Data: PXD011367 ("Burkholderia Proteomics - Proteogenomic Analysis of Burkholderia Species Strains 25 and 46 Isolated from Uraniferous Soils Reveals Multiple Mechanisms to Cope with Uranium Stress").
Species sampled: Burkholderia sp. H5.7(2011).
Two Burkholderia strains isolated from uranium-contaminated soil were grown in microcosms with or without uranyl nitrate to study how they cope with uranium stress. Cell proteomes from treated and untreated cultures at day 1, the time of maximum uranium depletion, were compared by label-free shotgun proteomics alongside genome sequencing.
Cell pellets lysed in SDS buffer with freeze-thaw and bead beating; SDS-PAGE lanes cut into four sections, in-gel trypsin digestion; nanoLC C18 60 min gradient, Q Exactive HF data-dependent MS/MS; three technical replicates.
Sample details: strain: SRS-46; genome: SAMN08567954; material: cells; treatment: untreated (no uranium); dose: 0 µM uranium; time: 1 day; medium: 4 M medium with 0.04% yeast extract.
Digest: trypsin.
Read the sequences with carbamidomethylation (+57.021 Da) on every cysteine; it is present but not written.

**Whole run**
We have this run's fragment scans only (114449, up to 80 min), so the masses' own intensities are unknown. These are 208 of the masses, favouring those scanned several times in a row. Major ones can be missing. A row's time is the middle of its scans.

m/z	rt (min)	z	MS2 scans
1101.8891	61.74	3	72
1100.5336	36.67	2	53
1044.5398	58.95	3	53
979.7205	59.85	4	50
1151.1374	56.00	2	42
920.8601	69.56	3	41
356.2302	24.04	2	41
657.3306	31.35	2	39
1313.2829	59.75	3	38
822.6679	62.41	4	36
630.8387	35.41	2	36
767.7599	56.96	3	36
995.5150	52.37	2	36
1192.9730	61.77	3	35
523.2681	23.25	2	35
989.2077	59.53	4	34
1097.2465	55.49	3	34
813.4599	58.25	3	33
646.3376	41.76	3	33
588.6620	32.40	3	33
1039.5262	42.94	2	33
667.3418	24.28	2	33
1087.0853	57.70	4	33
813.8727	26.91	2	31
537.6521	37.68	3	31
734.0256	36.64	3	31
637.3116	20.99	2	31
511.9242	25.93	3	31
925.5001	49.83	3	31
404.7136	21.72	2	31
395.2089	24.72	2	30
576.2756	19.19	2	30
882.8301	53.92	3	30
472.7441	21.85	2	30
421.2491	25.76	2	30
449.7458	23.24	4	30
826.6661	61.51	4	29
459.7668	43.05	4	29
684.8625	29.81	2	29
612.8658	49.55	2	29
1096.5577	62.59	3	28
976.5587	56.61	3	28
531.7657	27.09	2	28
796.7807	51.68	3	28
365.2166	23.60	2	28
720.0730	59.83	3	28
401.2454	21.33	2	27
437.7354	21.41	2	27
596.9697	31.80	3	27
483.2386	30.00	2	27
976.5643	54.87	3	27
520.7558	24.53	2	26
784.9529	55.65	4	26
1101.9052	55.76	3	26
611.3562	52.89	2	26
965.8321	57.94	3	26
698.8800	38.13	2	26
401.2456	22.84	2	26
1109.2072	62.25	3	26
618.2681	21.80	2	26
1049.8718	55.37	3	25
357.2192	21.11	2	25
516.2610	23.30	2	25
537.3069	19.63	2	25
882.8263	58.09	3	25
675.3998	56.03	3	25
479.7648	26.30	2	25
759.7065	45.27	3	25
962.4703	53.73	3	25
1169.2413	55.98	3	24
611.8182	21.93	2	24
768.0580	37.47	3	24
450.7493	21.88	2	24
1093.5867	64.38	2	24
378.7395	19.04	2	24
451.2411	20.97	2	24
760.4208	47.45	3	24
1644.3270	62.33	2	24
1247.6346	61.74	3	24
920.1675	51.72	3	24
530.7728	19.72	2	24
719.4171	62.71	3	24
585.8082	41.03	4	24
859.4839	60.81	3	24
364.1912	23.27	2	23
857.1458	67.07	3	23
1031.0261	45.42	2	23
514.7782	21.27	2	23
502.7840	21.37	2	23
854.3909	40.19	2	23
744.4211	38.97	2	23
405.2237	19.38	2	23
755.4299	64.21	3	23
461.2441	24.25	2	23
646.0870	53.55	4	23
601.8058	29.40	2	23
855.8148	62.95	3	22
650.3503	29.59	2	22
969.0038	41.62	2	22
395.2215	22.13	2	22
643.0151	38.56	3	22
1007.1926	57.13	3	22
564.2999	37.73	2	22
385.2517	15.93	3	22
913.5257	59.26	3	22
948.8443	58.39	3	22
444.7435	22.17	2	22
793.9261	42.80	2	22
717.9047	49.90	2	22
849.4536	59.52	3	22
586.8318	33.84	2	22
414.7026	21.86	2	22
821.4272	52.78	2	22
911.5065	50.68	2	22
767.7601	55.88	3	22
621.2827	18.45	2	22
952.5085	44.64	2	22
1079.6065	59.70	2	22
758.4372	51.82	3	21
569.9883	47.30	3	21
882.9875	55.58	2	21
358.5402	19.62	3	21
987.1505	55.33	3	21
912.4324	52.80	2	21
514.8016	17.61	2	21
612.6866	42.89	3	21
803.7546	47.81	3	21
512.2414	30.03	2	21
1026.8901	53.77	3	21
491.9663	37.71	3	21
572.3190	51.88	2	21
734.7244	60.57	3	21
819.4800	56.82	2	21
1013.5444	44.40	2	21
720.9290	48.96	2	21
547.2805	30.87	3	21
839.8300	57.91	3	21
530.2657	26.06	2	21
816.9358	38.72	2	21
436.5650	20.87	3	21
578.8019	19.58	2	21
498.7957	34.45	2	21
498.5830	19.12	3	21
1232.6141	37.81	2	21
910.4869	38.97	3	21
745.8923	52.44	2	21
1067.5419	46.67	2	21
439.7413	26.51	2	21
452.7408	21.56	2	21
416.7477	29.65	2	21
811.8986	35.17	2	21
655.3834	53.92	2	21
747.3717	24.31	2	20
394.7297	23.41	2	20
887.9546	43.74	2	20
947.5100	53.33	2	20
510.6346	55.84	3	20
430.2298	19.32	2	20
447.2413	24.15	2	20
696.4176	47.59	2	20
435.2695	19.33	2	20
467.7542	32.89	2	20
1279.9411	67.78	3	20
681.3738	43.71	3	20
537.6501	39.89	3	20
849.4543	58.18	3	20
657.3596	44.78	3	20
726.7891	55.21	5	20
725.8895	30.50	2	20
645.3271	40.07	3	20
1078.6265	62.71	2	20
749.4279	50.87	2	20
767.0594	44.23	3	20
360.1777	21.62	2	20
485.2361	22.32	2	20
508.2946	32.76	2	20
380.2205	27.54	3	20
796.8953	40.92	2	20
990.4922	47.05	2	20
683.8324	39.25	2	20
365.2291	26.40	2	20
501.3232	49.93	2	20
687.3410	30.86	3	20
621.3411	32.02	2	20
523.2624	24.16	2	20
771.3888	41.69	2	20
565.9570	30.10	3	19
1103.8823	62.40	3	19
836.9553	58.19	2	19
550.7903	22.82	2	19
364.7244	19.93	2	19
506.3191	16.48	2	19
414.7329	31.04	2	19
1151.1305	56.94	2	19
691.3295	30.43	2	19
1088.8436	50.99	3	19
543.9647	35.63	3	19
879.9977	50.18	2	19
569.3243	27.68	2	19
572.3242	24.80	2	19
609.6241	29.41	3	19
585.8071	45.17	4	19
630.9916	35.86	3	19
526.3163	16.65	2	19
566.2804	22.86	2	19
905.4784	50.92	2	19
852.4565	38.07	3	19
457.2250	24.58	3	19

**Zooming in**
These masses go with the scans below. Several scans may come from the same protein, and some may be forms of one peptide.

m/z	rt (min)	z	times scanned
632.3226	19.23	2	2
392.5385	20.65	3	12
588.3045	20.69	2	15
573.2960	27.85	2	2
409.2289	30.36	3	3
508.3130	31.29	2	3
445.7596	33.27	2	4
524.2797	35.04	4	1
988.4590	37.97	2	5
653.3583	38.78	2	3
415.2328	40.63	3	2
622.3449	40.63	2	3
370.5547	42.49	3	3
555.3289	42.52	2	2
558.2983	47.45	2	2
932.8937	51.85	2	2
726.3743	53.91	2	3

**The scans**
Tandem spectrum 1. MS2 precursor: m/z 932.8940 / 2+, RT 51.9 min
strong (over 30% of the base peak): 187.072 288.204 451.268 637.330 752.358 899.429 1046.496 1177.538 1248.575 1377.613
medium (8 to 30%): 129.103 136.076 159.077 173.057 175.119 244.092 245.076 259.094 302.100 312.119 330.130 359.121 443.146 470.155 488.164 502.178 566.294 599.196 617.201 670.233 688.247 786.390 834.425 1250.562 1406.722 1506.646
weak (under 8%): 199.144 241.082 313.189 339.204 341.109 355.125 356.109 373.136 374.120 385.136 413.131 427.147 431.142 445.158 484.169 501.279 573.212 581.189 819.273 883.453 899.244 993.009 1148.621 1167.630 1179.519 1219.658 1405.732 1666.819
Ions assigned: 175.119 (y1 +R); 288.204 (y2 +I); 451.268 (y3 +Y); 566.294 (y4 +D); 637.330 (y5 +A); 752.358 (y6 +D); 899.429 (y7 +F); 1046.496 (y8 +F); 1177.538 (y9 +M); 1248.575 (y10 +A); 1377.613 (y11 +E); 1506.646 (y12 +E); 187.072 (b2 +DA); 244.092 (b3 +G); 359.121 (b4 +D); 488.164 (b5 +E); 617.201 (b6 +E); 688.247 (b7 +A); 341.109 (b4-H2O); 470.155 (b5-H2O); 599.196 (b6-H2O); 670.233 (b7-H2O); 159.077 (a2); 173.057 (int. GD); 241.082 (int. EE-H2O); 245.076 (int. DE); 259.094 (int. EE); 302.100 (int. GDE); 312.119 (int. EEA-H2O); 330.130 (int. EEA); 356.109 (int. DEE-H2O); 373.136 (int. AGDE); 374.120 (int. DEE); 431.142 (int. GDEE); 445.158 (int. DEEA); 136.076 (imm(Y))
Candidates, best first:
#1 DAGDEEAMFFDADYIR, probability 0.99

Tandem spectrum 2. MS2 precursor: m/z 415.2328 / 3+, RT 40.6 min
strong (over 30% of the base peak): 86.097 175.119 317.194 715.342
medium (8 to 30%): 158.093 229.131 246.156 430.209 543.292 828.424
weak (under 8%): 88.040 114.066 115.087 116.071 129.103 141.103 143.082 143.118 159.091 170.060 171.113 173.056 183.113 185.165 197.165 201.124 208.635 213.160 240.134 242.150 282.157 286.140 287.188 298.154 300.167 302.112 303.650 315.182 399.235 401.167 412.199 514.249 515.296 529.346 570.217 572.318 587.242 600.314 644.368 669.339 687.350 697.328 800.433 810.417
Ions assigned: 175.119 (y1 +R); 246.156 (y2 +A); 317.194 (y3 +A); 208.635 (y4++ +V); 529.346 (y5 +I); 644.368 (y6 +D); 315.182 (b2 +KW); 158.093 (b2++); 430.209 (b3 +D); 543.292 (b4 +L); 600.314 (b5 +G); 715.342 (b6 +D); 828.424 (b7 +I); 229.131 (y2-NH3); 300.167 (y3-NH3); 399.235 (y4-NH3); 298.154 (b2-NH3); 412.199 (b3-H2O); 697.328 (b6-H2O); 810.417 (b7-H2O); 287.188 (a2); 515.296 (a4); 572.318 (a5); 687.350 (a6); 800.433 (a7); 115.087 (int. AA-CO); 143.082 (int. AA); 143.118 (int. LG-CO); 171.113 (int. LG); 173.056 (int. GD); 185.165 (int. IV-CO); 213.160 (int. IV); 242.150 (int. VAA); 286.140 (int. DLG); 302.112 (int. WD); 401.167 (int. DLGD); 86.097 (imm(L/I)); 88.040 (imm(D)); 159.091 (imm(W))
Candidates, best first:
#1 KWDLGDIVAAR, probability 0.99

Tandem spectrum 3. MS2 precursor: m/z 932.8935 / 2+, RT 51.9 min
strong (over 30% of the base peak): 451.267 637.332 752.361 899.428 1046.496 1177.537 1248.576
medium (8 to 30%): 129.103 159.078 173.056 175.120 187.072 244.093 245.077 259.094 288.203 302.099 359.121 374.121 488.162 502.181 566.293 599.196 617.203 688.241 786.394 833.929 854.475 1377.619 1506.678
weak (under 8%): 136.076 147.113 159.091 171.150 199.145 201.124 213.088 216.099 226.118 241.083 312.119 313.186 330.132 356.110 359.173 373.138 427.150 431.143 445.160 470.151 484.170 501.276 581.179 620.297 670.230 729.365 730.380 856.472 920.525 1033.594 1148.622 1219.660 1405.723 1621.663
Same precursor as scan 1 and at about the same time. The peaks in common include scan 1's y4, y5, y6, y7, y8, y9, y10 and y11.
Ions assigned: 175.120 (y1 +R); 288.203 (y2 +I); 451.267 (y3 +Y); 566.293 (y4 +D); 637.332 (y5 +A); 752.361 (y6 +D); 899.428 (y7 +F); 1046.496 (y8 +F); 1177.537 (y9 +M); 1248.576 (y10 +A); 1377.619 (y11 +E); 187.072 (b2 +DA); 244.093 (b3 +G); 359.121 (b4 +D); 488.162 (b5 +E); 617.203 (b6 +E); 688.241 (b7 +A); 470.151 (b5-H2O); 599.196 (b6-H2O); 670.230 (b7-H2O); 159.078 (a2); 216.099 (a3); 173.056 (int. GD); 241.083 (int. EE-H2O); 245.077 (int. DE); 259.094 (int. EE); 302.099 (int. GDE); 312.119 (int. EEA-H2O); 330.132 (int. EEA); 356.110 (int. DEE-H2O); 373.138 (int. AGDE); 374.121 (int. DEE); 431.143 (int. GDEE); 445.160 (int. DEEA); 136.076 (imm(Y))
Candidates, best first:
#1 DAGDEEAMFFDADYIR, probability 0.99

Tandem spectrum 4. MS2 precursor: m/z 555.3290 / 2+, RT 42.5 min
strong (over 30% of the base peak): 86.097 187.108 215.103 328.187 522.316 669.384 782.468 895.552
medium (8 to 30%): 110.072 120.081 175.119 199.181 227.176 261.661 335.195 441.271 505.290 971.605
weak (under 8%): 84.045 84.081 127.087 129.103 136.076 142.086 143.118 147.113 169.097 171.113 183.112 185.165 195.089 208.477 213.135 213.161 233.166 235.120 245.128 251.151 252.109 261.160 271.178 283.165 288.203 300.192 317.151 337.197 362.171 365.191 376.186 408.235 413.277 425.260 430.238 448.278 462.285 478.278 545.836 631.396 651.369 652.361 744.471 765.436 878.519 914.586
Ions assigned: 175.119 (y1 +R); 288.203 (y2 +L); 425.260 (y3 +H); 522.316 (y4 +P); 261.661 (y4++); 669.384 (y5 +F); 335.195 (y5++); 782.468 (y6 +L); 895.552 (y7 +L); 448.278 (y7++); 215.103 (b2 +DV); 328.187 (b3 +L); 441.271 (b4 +L); 271.178 (y2-NH3); 408.235 (y3-NH3); 505.290 (y4-NH3); 652.361 (y5-NH3); 765.436 (y6-NH3); 878.519 (y7-NH3); 187.108 (a2); 300.192 (a3); 413.277 (a4); 185.165 (int. VL-CO); 199.181 (int. LL-CO); 213.161 (int. VL); 227.176 (int. LL); 233.166 (int. LF-CO); 235.120 (int. PH); 245.128 (int. FP); 251.151 (int. HL); 261.160 (int. LF); 86.097 (imm(L/I)); 110.072 (imm(H)); 120.081 (imm(F))
Candidates, best first:
#1 DVLLFPHLR, probability 0.99
Apparently also in the isolation window: HGGILPFVLR [z=2] - 195.089 (b2); 252.109 (b3); 365.191 (b4); 478.278 (b5); 631.396 (y5); 914.586 (y8); 971.605 (y9)

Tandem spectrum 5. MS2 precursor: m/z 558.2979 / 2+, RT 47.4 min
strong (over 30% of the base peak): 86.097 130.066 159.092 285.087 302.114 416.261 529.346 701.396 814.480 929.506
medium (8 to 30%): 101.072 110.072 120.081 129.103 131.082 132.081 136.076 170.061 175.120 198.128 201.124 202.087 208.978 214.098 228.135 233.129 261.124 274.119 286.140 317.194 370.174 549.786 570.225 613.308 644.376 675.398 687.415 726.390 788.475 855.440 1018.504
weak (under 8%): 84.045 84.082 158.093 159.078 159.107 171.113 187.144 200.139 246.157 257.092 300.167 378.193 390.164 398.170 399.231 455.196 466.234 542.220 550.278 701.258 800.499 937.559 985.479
Against scan 2, this peptide measures about 128.10 Da lighter. The peaks in common include that scan's y1, y2, y3, y5 and y6. Shifted by that mass: scan 2's b3 to 302.114 (b2 here).
Ions assigned: 175.120 (y1 +R); 246.157 (y2 +A); 317.194 (y3 +A); 416.261 (y4 +V); 529.346 (y5 +I); 644.376 (y6 +D); 701.396 (y7 +G); 814.480 (y8 +L); 929.506 (y9 +D); 302.114 (b2 +WD); 158.093 (y1-NH3); 300.167 (y3-NH3); 399.231 (y4-NH3); 274.119 (a2); 549.786 (precursor-NH3++); 171.113 (int. LG); 286.140 (int. DLG); 86.097 (imm(L/I)); 159.092 (imm(W))
Candidates, best first:
#1 WDLGDIVAAR, probability 0.99

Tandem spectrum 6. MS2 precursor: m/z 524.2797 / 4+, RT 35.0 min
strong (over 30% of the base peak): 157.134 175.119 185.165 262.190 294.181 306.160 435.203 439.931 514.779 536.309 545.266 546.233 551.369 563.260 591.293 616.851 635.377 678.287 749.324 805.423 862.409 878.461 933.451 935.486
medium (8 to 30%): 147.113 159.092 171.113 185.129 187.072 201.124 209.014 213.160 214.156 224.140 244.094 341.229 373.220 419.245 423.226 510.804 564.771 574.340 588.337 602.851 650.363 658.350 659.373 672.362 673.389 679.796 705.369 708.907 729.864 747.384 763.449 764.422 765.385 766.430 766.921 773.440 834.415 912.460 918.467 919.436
Ions assigned: 175.119 (y1 +R); 306.160 (y2 +M); 435.203 (y3 +E); 563.260 (y4 +Q); 678.287 (y5 +D); 749.324 (y6 +A); 862.409 (y7 +L); 919.436 (y8 +G); 185.129 (b2 +AL); 341.229 (b3 +R); 551.369 (b5 +PL); 763.449 (b7 +PD); 588.337 (b10++ +KFH); 616.851 (b11++ +G); 673.389 (b12++ +L); 708.907 (b13++ +A); 766.430 (b14++ +D); 546.233 (y4-NH3); 373.220 (b7-H2O++); 510.804 (b9-H2O++); 157.134 (a2); 423.226 (int. PLPD)
Candidates, best first:
#1 ALRPLPDKFHGLADQEMR, probability 0.99

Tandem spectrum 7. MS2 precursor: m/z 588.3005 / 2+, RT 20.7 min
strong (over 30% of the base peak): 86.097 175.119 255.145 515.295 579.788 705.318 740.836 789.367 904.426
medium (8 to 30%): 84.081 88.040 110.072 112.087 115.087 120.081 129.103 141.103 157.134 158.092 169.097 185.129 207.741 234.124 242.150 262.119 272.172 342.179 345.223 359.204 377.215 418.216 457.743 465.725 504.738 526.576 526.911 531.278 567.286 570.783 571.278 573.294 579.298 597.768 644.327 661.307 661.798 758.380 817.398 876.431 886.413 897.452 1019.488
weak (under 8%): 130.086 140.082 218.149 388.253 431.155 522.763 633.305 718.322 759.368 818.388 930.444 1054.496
Ions assigned: 175.119 (y1 +R); 272.172 (y2 +P); 359.204 (y3 +S); 515.295 (y5 +GV); 758.380 (y7 +NE); 457.743 (y8++ +R); 531.278 (y9++ +F); 262.119 (b2 +NF); 418.216 (b3 +R); 661.307 (b5 +NE); 718.322 (b6 +G); 817.398 (b7 +V); 904.426 (b8 +S); 158.092 (y1-NH3); 255.145 (y2-NH3); 342.179 (y3-NH3); 897.452 (y8-NH3); 522.763 (y9-NH3++); 886.413 (b8-H2O); 234.124 (a2); 876.431 (a8); 579.298 (precursor-H2O++); 579.788 (precursor-NH3++); 112.087 (imm(R-NH3)); 120.081 (imm(F))
Candidates, best first:
#1 NFRNEGVSPR, probability 0.99

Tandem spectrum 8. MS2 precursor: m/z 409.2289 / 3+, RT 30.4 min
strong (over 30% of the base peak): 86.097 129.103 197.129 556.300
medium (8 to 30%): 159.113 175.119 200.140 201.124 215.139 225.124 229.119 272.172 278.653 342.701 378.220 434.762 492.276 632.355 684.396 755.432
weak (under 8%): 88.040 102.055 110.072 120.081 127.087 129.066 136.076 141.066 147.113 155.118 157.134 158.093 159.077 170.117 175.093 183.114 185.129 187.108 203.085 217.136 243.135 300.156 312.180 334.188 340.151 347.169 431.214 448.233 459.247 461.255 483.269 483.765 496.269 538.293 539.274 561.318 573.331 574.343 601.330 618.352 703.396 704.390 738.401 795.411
Ions assigned: 175.119 (y1 +R); 312.180 (y2 +H); 459.247 (y3 +F); 556.300 (y4 +P); 278.653 (y4++); 684.396 (y5 +K); 342.701 (y5++); 755.432 (y6 +A); 378.220 (y6++); 434.762 (y7++ +L); 492.276 (y8++ +D); 243.135 (b2 +EL); 158.093 (y1-NH3); 538.293 (y4-H2O); 539.274 (y4-NH3); 334.188 (y5-NH3++); 738.401 (y6-NH3); 483.269 (y8-H2O++); 483.765 (y8-NH3++); 225.124 (b2-H2O); 340.151 (b3-H2O); 102.055 (a1); 215.139 (a2); 157.134 (int. LA-CO); 185.129 (int. LA); 200.140 (int. AK); 201.124 (int. LD-CO); 229.119 (int. LD); 300.156 (int. DLA); 86.097 (imm(L/I)); 88.040 (imm(D)); 110.072 (imm(H)); 120.081 (imm(F))
Candidates, best first:
#1 ELDLAKPFHR, probability 0.99

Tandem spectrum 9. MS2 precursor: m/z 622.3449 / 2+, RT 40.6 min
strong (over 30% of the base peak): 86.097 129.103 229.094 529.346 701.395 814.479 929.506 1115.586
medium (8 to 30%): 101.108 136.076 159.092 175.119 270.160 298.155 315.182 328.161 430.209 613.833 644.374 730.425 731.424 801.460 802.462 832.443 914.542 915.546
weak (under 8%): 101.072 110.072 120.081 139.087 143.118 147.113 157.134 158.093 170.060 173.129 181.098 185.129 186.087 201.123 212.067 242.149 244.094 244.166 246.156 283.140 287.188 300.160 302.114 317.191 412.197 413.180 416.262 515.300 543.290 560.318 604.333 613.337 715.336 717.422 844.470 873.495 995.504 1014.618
The same neutral mass as scan 2, at another charge and at about the same time. The peaks in common include that scan's b3, b4, b6, y1, y2, y3, y5 and y6.
Ions assigned: 175.119 (y1 +R); 246.156 (y2 +A); 317.191 (y3 +A); 416.262 (y4 +V); 529.346 (y5 +I); 644.374 (y6 +D); 701.395 (y7 +G); 814.479 (y8 +L); 929.506 (y9 +D); 1115.586 (y10 +W); 315.182 (b2 +KW); 430.209 (b3 +D); 543.290 (b4 +L); 715.336 (b6 +GD); 158.093 (y1-NH3); 298.155 (b2-NH3); 412.197 (b3-H2O); 413.180 (b3-NH3); 101.108 (a1); 287.188 (a2); 515.300 (a4); 613.337 (precursor-H2O++); 613.833 (precursor-NH3++); 242.149 (int. VAA); 302.114 (int. WD); 86.097 (imm(L/I)); 159.092 (imm(W))
Candidates, best first:
#1 KWDLGDIVAAR, probability 0.99

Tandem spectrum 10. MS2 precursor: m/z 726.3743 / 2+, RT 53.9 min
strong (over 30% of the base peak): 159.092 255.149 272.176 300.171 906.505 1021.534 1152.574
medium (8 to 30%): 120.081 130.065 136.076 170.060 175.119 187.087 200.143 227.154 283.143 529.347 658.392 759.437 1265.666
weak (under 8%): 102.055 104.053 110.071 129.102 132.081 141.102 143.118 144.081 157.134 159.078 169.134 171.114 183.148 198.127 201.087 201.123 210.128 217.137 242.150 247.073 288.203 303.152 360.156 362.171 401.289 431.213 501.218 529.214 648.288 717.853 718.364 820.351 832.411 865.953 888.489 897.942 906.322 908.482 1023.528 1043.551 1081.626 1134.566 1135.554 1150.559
Ions assigned: 175.119 (y1 +R); 288.203 (y2 +I); 401.289 (y3 +L); 529.347 (y4 +Q); 658.392 (y5 +E); 759.437 (y6 +T); 906.505 (y7 +F); 1021.534 (y8 +D); 1152.574 (y9 +M); 1265.666 (y10 +L); 300.171 (b2 +WL); 431.213 (b3 +M); 888.489 (y7-H2O); 1134.566 (y9-H2O); 1135.554 (y9-NH3); 272.176 (a2); 717.853 (precursor-NH3++); 242.150 (int. QL); 247.073 (int. MD); 360.156 (int. LMD); 102.055 (imm(E)); 104.053 (imm(M)); 120.081 (imm(F)); 159.092 (imm(W))
Candidates, best first:
#1 WLMDFTEQLIR, probability 0.99

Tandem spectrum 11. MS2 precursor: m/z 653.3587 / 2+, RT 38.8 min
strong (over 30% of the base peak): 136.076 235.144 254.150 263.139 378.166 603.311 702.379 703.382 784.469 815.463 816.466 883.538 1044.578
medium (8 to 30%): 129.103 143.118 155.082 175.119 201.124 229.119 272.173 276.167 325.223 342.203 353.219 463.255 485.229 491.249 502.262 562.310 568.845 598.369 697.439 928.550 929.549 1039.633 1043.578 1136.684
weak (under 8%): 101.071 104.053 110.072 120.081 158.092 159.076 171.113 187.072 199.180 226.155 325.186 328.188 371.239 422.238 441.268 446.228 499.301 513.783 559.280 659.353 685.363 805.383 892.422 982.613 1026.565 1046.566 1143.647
Ions assigned: 175.119 (y1 +R); 276.167 (y2 +T); 502.262 (y4 +PE); 603.311 (y5 +T); 702.379 (y6 +V); 815.463 (y7 +I); 928.550 (y8 +L); 1043.578 (y9 +D); 263.139 (b2 +YV); 378.166 (b3 +D); 491.249 (b4 +L); 158.092 (y1-NH3); 513.783 (y9-NH3++); 235.144 (a2); 463.255 (a4); 201.124 (int. VT); 229.119 (int. DL); 328.188 (int. VDL); 342.203 (int. DLI); 441.268 (int. VDLI); 136.076 (imm(Y))
Candidates, best first:
#1 YVDLIVTPETR, probability 0.99

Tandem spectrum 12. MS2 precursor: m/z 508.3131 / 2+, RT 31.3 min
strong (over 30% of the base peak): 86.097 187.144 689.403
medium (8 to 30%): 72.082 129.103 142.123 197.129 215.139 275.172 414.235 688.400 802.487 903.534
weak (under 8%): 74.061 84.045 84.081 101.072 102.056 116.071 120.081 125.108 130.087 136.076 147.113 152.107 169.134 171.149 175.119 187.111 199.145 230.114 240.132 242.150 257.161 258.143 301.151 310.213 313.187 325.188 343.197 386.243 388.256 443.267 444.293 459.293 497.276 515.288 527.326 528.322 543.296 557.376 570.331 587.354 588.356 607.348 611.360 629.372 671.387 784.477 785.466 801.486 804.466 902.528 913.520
Ions assigned: 147.113 (y1 +K); 275.172 (y2 +Q); 388.256 (y3 +I); 459.293 (y4 +A); 587.354 (y5 +Q); 688.400 (y6 +T); 801.486 (y7 +I); 902.528 (y8 +T); 215.139 (b2 +LT); 129.103 (y1-H2O); 130.087 (y1-NH3); 257.161 (y2-H2O); 258.143 (y2-NH3); 570.331 (y5-NH3); 197.129 (b2-H2O); 310.213 (b3-H2O); 187.144 (a2); 230.114 (int. TQ); 242.150 (int. IQ); 301.151 (int. TQA); 313.187 (int. QAI); 325.188 (int. ITQ-H2O); 343.197 (int. ITQ); 414.235 (int. ITQA); 74.061 (imm(T)); 84.045 (imm(Q-NH3)); 84.081 (imm(K-NH3)); 86.097 (imm(L/I)); 101.072 (imm(Q))
Candidates, best first:
#1 LTITQAIQK, probability 0.99

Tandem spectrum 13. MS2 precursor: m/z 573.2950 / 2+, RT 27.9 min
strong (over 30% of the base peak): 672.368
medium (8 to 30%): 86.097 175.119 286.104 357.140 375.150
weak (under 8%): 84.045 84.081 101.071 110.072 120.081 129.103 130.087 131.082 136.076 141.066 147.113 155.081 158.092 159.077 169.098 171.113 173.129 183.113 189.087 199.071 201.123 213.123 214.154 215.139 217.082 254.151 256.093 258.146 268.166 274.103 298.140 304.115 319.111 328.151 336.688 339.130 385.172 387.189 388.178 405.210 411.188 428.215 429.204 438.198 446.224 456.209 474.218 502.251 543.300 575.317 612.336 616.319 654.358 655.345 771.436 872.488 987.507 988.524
Ions assigned: 175.119 (y1 +R); 405.210 (y3 +TE); 575.317 (y5 +GI); 672.368 (y6 +P); 336.688 (y6++); 771.436 (y7 +V); 872.488 (y8 +T); 987.507 (y9 +D); 159.077 (b2 +AS); 274.103 (b3 +D); 375.150 (b4 +T); 474.218 (b5 +V); 158.092 (y1-NH3); 388.178 (y3-NH3); 654.358 (y6-H2O); 655.345 (y6-NH3); 141.066 (b2-H2O); 256.093 (b3-H2O); 357.140 (b4-H2O); 456.209 (b5-H2O); 131.082 (a2); 446.224 (a5); 155.081 (int. PG); 171.113 (int. GI); 173.129 (int. TV-CO); 183.113 (int. TV-H2O); 189.087 (int. DT-CO); 199.071 (int. DT-H2O); 201.123 (int. TV); 215.139 (int. IT); 217.082 (int. DT); 254.151 (int. VPG); 268.166 (int. PGI); 286.104 (int. SDT-H2O); 304.115 (int. SDT); 84.045 (imm(E-H2O)); 86.097 (imm(L/I))
Candidates, best first:
#1 ASDTVPGITER, probability 0.99

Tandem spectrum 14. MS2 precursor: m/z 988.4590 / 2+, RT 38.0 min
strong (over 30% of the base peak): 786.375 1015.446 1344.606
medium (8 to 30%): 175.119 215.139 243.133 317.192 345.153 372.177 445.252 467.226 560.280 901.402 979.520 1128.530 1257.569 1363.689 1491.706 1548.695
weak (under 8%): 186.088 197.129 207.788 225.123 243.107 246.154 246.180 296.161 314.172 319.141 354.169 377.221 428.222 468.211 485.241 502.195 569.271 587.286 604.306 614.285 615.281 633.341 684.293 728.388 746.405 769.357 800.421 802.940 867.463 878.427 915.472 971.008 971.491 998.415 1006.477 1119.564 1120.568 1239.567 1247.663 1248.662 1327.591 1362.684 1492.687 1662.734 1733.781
Ions assigned: 175.119 (y1 +R); 246.154 (y2 +A); 317.192 (y3 +A); 445.252 (y4 +Q); 560.280 (y5 +D); 786.375 (y7 +PE); 901.402 (y8 +D); 1015.446 (y9 +N); 1128.530 (y10 +L); 1257.569 (y11 +E); 1344.606 (y12 +S); 1548.695 (y14 +GF); 1662.734 (y15 +N); 1733.781 (y16 +A); 243.133 (b2 +EI); 314.172 (b3 +A); 485.241 (b5 +NG); 998.415 (y9-NH3); 1239.567 (y11-H2O); 225.123 (b2-H2O); 296.161 (b3-H2O); 467.226 (b5-H2O); 468.211 (b5-NH3); 615.281 (b6-NH3); 215.139 (a2); 186.088 (int. AN); 243.107 (int. ANG); 319.141 (int. NGF)
Candidates, best first:
#1 EIANGFSELNDPEDQAAR, probability 0.99
Apparently also in the isolation window: EIELKDKLQNMGAQMVK [z=2] - 246.180 (y2); 372.177 (b3); 377.221 (y3); 633.341 (y6); 728.388 (b6); 878.427 (y8); 1006.477 (y9); 1119.564 (y10); 1247.663 (y11); 1362.684 (y12)

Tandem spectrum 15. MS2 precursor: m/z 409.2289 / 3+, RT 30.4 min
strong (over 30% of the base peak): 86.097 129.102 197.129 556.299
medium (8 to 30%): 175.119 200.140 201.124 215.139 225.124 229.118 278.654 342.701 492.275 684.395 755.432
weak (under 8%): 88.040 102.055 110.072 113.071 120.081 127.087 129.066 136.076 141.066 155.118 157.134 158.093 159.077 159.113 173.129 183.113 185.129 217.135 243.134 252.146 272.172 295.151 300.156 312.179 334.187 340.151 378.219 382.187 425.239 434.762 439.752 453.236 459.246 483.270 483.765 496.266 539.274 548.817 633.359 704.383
Same precursor as scan 8 and at about the same time. Recurring here: scan 8's y4, y4++, y5, y5++, y6, y6++, y7++ and y8++.
Ions assigned: 175.119 (y1 +R); 312.179 (y2 +H); 459.246 (y3 +F); 556.299 (y4 +P); 278.654 (y4++); 684.395 (y5 +K); 342.701 (y5++); 755.432 (y6 +A); 378.219 (y6++); 434.762 (y7++ +L); 492.275 (y8++ +D); 548.817 (y9++ +L); 243.134 (b2 +EL); 158.093 (y1-NH3); 295.151 (y2-NH3); 539.274 (y4-NH3); 334.187 (y5-NH3++); 483.270 (y8-H2O++); 483.765 (y8-NH3++); 225.124 (b2-H2O); 340.151 (b3-H2O); 453.236 (b4-H2O); 102.055 (a1); 215.139 (a2); 157.134 (int. LA-CO); 185.129 (int. LA); 200.140 (int. AK); 201.124 (int. LD-CO); 229.118 (int. LD); 300.156 (int. DLA); 382.187 (int. PFH); 86.097 (imm(L/I)); 88.040 (imm(D)); 110.072 (imm(H)); 120.081 (imm(F))
Candidates, best first:
#1 ELDLAKPFHR, probability 0.99

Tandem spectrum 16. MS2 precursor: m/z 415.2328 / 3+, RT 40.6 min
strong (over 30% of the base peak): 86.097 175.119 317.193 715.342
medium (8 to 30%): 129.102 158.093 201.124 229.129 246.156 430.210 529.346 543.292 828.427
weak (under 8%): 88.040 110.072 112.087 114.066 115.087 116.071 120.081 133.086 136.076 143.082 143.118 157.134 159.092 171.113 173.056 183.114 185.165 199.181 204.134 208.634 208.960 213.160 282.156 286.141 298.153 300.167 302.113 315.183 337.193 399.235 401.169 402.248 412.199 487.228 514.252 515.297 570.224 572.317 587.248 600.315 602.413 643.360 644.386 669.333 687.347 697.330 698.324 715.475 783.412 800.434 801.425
Same precursor as scan 2 and at about the same time. The peaks in common include that scan's b5, b6, b7, y1, y2, y3, y4++ and y5.
Ions assigned: 175.119 (y1 +R); 246.156 (y2 +A); 317.193 (y3 +A); 208.634 (y4++ +V); 529.346 (y5 +I); 315.183 (b2 +KW); 158.093 (b2++); 430.210 (b3 +D); 543.292 (b4 +L); 600.315 (b5 +G); 715.342 (b6 +D); 828.427 (b7 +I); 229.129 (y2-NH3); 300.167 (y3-NH3); 399.235 (y4-NH3); 298.153 (b2-NH3); 412.199 (b3-H2O); 697.330 (b6-H2O); 515.297 (a4); 572.317 (a5); 687.347 (a6); 800.434 (a7); 115.087 (int. AA-CO); 143.082 (int. AA); 143.118 (int. LG-CO); 171.113 (int. LG); 173.056 (int. GD); 185.165 (int. IV-CO); 213.160 (int. IV); 286.141 (int. DLG); 302.113 (int. WD); 401.169 (int. DLGD); 86.097 (imm(L/I)); 88.040 (imm(D)); 112.087 (imm(R-NH3)); 159.092 (imm(W))
Candidates, best first:
#1 KWDLGDIVAAR, probability 0.99

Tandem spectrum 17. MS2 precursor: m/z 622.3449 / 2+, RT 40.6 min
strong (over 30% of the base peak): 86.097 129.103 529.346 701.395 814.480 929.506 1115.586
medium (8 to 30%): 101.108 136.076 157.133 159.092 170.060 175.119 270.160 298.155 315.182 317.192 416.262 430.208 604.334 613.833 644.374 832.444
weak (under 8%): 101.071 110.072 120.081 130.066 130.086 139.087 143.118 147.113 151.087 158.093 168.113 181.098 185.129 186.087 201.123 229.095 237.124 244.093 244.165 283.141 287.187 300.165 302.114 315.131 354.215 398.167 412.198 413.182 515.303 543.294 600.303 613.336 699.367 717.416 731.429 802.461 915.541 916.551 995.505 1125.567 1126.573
Same precursor as scan 9 and at about the same time. Shared peaks include that scan's y3, y4, y5, y6, y7, y8, y9 and y10.
Ions assigned: 175.119 (y1 +R); 317.192 (y3 +AA); 416.262 (y4 +V); 529.346 (y5 +I); 644.374 (y6 +D); 701.395 (y7 +G); 814.480 (y8 +L); 929.506 (y9 +D); 1115.586 (y10 +W); 315.182 (b2 +KW); 430.208 (b3 +D); 543.294 (b4 +L); 158.093 (y1-NH3); 300.165 (y3-NH3); 298.155 (b2-NH3); 412.198 (b3-H2O); 413.182 (b3-NH3); 101.108 (a1); 287.187 (a2); 613.336 (precursor-H2O++); 613.833 (precursor-NH3++); 302.114 (int. WD); 86.097 (imm(L/I)); 159.092 (imm(W))
Candidates, best first:
#1 KWDLGDIVAAR, probability 0.99

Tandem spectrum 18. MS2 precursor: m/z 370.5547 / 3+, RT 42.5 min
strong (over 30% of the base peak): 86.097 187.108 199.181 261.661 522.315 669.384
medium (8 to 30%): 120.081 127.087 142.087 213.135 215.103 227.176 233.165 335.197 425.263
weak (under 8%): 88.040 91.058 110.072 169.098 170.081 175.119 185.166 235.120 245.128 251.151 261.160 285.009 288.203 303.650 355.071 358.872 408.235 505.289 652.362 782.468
Same neutral mass as scan 4, at another charge and at about the same time. Recurring here: scan 4's y1, y2, y3, y4, y4++, y5, y5++ and y6.
Ions assigned: 175.119 (y1 +R); 288.203 (y2 +L); 425.263 (y3 +H); 213.135 (y3++); 522.315 (y4 +P); 261.661 (y4++); 669.384 (y5 +F); 335.197 (y5++); 782.468 (y6 +L); 215.103 (b2 +DV); 408.235 (y3-NH3); 505.289 (y4-NH3); 652.362 (y5-NH3); 88.040 (a1); 187.108 (a2); 199.181 (int. LL-CO); 227.176 (int. LL); 233.165 (int. LF-CO); 235.120 (int. PH); 245.128 (int. FP); 251.151 (int. HL); 261.160 (int. LF); 86.097 (imm(L/I)); 110.072 (imm(H)); 120.081 (imm(F))
Candidates, best first:
#1 DVLLFPHLR, probability 0.99

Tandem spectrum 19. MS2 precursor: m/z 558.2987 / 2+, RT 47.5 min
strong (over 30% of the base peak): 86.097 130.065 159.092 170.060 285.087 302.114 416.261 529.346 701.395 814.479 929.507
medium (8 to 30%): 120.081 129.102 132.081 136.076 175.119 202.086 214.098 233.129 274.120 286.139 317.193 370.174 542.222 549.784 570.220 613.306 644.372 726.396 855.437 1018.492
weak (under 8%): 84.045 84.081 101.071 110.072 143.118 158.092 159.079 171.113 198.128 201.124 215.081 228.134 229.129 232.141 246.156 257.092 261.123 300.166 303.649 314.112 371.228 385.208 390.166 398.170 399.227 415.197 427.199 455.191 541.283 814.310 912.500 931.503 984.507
The same precursor as scan 5 and at about the same time. The peaks in common include scan 5's y2, y3, y4, y5, y6, y7, y8 and y9.
Ions assigned: 175.119 (y1 +R); 246.156 (y2 +A); 317.193 (y3 +A); 416.261 (y4 +V); 529.346 (y5 +I); 644.372 (y6 +D); 701.395 (y7 +G); 814.479 (y8 +L); 929.507 (y9 +D); 302.114 (b2 +WD); 415.197 (b3 +L); 158.092 (y1-NH3); 229.129 (y2-NH3); 300.166 (y3-NH3); 399.227 (y8-NH3++); 274.120 (a2); 549.784 (precursor-NH3++); 143.118 (int. LG-CO); 171.113 (int. LG); 286.139 (int. DLG); 385.208 (int. GDIV); 86.097 (imm(L/I)); 159.092 (imm(W))
Candidates, best first:
#1 WDLGDIVAAR, probability 0.99

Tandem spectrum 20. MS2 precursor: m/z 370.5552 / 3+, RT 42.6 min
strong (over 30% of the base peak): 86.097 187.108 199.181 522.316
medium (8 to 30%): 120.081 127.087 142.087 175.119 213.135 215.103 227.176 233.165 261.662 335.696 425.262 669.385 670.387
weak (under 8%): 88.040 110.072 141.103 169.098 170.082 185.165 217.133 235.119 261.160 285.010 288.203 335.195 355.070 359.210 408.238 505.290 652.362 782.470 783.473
The same neutral mass as scan 4, in a different charge state and at about the same time. Recurring here: that scan's y1, y2, y3, y4, y4++, y5, y5++ and y6.
Ions assigned: 175.119 (y1 +R); 288.203 (y2 +L); 425.262 (y3 +H); 213.135 (y3++); 522.316 (y4 +P); 261.662 (y4++); 669.385 (y5 +F); 335.195 (y5++); 782.470 (y6 +L); 215.103 (b2 +DV); 408.238 (y3-NH3); 505.290 (y4-NH3); 652.362 (y5-NH3); 88.040 (a1); 187.108 (a2); 199.181 (int. LL-CO); 227.176 (int. LL); 233.165 (int. LF-CO); 235.119 (int. PH); 261.160 (int. LF); 86.097 (imm(L/I)); 110.072 (imm(H)); 120.081 (imm(F))
Candidates, best first:
#1 DVLLFPHLR, probability 0.99

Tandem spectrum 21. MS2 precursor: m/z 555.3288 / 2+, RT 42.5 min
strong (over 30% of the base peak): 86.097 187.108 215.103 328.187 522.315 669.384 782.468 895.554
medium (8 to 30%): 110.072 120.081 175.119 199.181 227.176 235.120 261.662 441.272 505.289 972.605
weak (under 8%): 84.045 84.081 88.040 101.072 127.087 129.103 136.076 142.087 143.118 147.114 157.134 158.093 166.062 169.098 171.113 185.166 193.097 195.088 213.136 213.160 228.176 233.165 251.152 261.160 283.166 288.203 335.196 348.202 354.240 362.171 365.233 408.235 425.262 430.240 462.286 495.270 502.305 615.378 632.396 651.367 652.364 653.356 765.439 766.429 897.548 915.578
Same precursor as scan 4 and at about the same time. Recurring here: that scan's y2, y3, y4, y4++, y5, y5++, y6 and y7.
Ions assigned: 175.119 (y1 +R); 288.203 (y2 +L); 425.262 (y3 +H); 522.315 (y4 +P); 261.662 (y4++); 669.384 (y5 +F); 335.196 (y5++); 782.468 (y6 +L); 895.554 (y7 +L); 215.103 (b2 +DV); 328.187 (b3 +L); 441.272 (b4 +L); 158.093 (y1-NH3); 408.235 (y3-NH3); 505.289 (y4-NH3); 652.364 (y5-NH3); 765.439 (y6-NH3); 88.040 (a1); 187.108 (a2); 185.166 (int. VL-CO); 199.181 (int. LL-CO); 213.160 (int. VL); 227.176 (int. LL); 233.165 (int. LF-CO); 235.120 (int. PH); 251.152 (int. HL); 261.160 (int. LF); 348.202 (int. PHL); 495.270 (int. LFPH); 86.097 (imm(L/I)); 110.072 (imm(H)); 120.081 (imm(F))
Candidates, best first:
#1 DVLLFPHLR, probability 0.99

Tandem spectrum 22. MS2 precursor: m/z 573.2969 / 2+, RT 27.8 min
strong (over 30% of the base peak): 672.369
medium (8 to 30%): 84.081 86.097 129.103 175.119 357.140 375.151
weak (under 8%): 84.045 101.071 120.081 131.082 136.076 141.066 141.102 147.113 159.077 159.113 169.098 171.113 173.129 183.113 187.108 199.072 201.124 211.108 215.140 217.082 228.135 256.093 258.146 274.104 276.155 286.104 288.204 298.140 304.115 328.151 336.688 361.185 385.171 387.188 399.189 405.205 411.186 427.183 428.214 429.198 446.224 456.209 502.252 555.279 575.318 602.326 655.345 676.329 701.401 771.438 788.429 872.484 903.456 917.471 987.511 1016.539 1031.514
The same precursor as scan 13 and at about the same time. Shared peaks include that scan's b4, y1, y5, y6, y6++, y7, y8 and y9.
Ions assigned: 175.119 (y1 +R); 575.318 (y5); 672.369 (y6 +P); 336.688 (y6++); 771.438 (y7 +V); 872.484 (y8 +T); 987.511 (y9 +D); 159.077 (b2 +AS); 274.104 (b3 +D); 375.151 (b4 +T); 655.345 (y6-NH3); 141.066 (b2-H2O); 256.093 (b3-H2O); 357.140 (b4-H2O); 456.209 (b5-H2O); 131.082 (a2); 171.113 (int. GI); 173.129 (int. TV-CO); 183.113 (int. TV-H2O); 199.072 (int. DT-H2O); 201.124 (int. TV); 215.140 (int. IT); 217.082 (int. DT); 286.104 (int. SDT-H2O); 304.115 (int. SDT); 84.045 (imm(E-H2O)); 86.097 (imm(L/I))
Candidates, best first:
#1 ASDTVPGITER, probability 0.99

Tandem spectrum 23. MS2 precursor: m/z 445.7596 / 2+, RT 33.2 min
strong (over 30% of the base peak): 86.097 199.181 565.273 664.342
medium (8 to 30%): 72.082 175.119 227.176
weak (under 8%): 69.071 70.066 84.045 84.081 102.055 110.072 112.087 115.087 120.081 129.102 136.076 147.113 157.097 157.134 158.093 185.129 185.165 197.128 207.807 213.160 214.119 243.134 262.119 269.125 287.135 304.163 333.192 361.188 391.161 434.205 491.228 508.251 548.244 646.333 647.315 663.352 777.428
Ions assigned: 175.119 (y1 +R); 304.163 (y2 +E); 508.251 (y4 +GF); 565.273 (y5 +G); 664.342 (y6 +V); 777.428 (y7 +I); 227.176 (b2 +LI); 158.093 (y1-NH3); 287.135 (y2-NH3); 434.205 (y3-NH3); 491.228 (y4-NH3); 548.244 (y5-NH3); 646.333 (y6-H2O); 647.315 (y6-NH3); 199.181 (a2); 129.102 (int. VG-CO); 157.097 (int. VG); 185.165 (int. IV-CO); 213.160 (int. IV); 214.119 (int. VGG); 262.119 (int. GGF); 361.188 (int. VGGF); 391.161 (int. GGFE); 72.082 (imm(V)); 84.045 (imm(E-H2O)); 86.097 (imm(L/I)); 102.055 (imm(E)); 112.087 (imm(R-NH3)); 120.081 (imm(F))
Candidates, best first:
#1 LIVGGFER, probability 0.99

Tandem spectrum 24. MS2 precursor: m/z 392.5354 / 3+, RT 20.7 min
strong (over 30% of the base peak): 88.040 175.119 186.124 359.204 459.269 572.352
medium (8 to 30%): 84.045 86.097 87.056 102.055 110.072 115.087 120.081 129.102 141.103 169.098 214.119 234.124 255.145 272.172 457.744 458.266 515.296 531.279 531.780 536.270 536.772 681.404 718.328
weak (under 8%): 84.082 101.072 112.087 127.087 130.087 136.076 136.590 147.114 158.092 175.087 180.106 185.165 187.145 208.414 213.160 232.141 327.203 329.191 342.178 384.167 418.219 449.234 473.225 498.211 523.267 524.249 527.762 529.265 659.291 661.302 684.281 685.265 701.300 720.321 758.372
The same neutral mass as scan 7, at another charge and at about the same time. The peaks in common include scan 7's b5, b6, y1, y2, y3, y5, y8++ and y9++.
Ions assigned: 175.119 (y1 +R); 272.172 (y2 +P); 136.590 (y2++); 359.204 (y3 +S); 180.106 (y3++); 515.296 (y5 +GV); 457.744 (y8++ +RNE); 531.279 (y9++ +F); 418.219 (b3 +NFR); 661.302 (b5 +NE); 718.328 (b6 +G); 158.092 (y1-NH3); 255.145 (y2-NH3); 342.178 (y3-NH3); 449.234 (y8-NH3++); 701.300 (b6-NH3); 87.056 (a1); 234.124 (a2); 84.045 (imm(E-H2O)); 102.055 (imm(E)); 112.087 (imm(R-NH3)); 120.081 (imm(F))
Candidates, best first:
#1 NFRNEGVSPR, probability 0.99

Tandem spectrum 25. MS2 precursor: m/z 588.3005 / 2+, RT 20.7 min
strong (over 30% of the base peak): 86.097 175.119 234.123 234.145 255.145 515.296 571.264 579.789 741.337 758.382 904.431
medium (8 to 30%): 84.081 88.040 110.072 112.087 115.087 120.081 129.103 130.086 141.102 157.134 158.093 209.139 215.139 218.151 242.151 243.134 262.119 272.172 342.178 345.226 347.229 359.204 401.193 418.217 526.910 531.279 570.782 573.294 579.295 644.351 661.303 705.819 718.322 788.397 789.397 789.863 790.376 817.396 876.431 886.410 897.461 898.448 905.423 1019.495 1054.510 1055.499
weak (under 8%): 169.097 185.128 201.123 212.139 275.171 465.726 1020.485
Same precursor as scan 7 and at about the same time. The peaks in common include scan 7's b7, b8, y1, y2, y3, y5, y7 and y9++.
Ions assigned: 175.119 (y1 +R); 272.172 (y2 +P); 359.204 (y3 +S); 515.296 (y5 +GV); 758.382 (y7 +NE); 531.279 (y9++ +FR); 262.119 (b2 +NF); 418.217 (b3 +R); 661.303 (b5 +NE); 718.322 (b6 +G); 817.396 (b7 +V); 904.431 (b8 +S); 158.093 (y1-NH3); 255.145 (y2-NH3); 342.178 (y3-NH3); 897.461 (y8-NH3); 401.193 (b3-NH3); 886.410 (b8-H2O); 234.123 (a2); 789.397 (a7); 876.431 (a8); 579.295 (precursor-H2O++); 579.789 (precursor-NH3++); 112.087 (imm(R-NH3)); 120.081 (imm(F))
Candidates, best first:
#1 NFRNEGVSPR, probability 0.99

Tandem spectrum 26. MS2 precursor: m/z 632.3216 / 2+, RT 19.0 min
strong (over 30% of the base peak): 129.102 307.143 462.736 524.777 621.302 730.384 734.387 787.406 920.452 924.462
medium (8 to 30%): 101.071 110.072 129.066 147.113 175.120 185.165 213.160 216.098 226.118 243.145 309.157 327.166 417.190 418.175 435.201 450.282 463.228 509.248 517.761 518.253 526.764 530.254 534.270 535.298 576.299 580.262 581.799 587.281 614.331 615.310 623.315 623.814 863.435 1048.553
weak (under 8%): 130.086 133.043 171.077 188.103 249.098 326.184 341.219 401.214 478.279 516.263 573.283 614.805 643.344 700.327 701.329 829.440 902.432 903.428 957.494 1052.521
Ions assigned: 147.113 (y1 +K); 307.143 (y2 +C); 435.201 (y3 +Q); 534.270 (y4 +V); 621.302 (y5 +S); 734.387 (y6 +L); 863.435 (y7 +E); 920.452 (y8 +G); 1048.553 (y9 +K); 524.777 (y9++); 581.799 (y10++ +N); 216.098 (b2 +TN); 401.214 (b4 +KG); 530.254 (b5 +E); 643.344 (b6 +L); 829.440 (b8 +SV); 957.494 (b9 +Q); 129.102 (y1-H2O); 130.086 (y1-NH3); 417.190 (y3-H2O); 418.175 (y3-NH3); 902.432 (y8-H2O); 903.428 (y8-NH3); 516.263 (y9-NH3++); 573.283 (y10-NH3++); 326.184 (b3-H2O); 327.166 (b3-NH3); 188.103 (a2); 623.315 (precursor-H2O++); 623.814 (precursor-NH3++); 243.145 (int. NK); 101.071 (imm(Q)); 133.043 (imm(C(cam)))
Candidates, best first:
#1 TNKGELSVQCK, probability 0.99
Apparently also in the isolation window: LVQHGPAVSSNR [z=2] - 175.120 (y1); 213.160 (b2); 341.219 (b3); 463.228 (y4); 478.279 (b4); 535.298 (b5); 730.384 (y7); 787.406 (y8); 924.462 (y9); 1052.521 (y10)

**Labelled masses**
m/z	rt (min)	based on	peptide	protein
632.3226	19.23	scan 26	TNKGELSVQCK	lysS
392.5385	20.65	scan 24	NFRNEGVSPR	lysS
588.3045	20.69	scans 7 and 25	NFRNEGVSPR	lysS
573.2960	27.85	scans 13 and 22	ASDTVPGITER	lysS
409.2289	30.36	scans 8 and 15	ELDLAKPFHR	lysS
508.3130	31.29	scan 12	LTITQAIQK	lysS
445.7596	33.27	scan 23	LIVGGFER	lysS
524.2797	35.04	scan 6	ALRPLPDKFHGLADQEMR	lysS
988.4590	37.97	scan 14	EIANGFSELNDPEDQAAR	lysS
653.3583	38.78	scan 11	YVDLIVTPETR	lysS
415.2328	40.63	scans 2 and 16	KWDLGDIVAAR	lysS
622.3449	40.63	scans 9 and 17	KWDLGDIVAAR	lysS
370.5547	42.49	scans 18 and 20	DVLLFPHLR	lysS
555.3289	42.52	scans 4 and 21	DVLLFPHLR	lysS
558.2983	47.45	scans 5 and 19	WDLGDIVAAR	lysS
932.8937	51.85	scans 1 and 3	DAGDEEAMFFDADYIR	lysS
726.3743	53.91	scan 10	WLMDFTEQLIR	lysS

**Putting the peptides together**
- Scans 1, 2, 3, 4, 5, 6, 7, 8, 9, 10, 11, 12, 13, 14, 15, 16, 17, 18, 19, 20, 21, 22, 23, 24, 25 and 26: 14 peptides of Lysine--tRNA ligase (lysS, A0ABD4EAU2, Burkholderia ubonensis). These scans cover residues 114-124, 130-140, 148-165, 170-180, 246-253, 260-269, 288-298, 316-334, 406-416, 425-442, 451-466 and 497-505 of its 508 residues.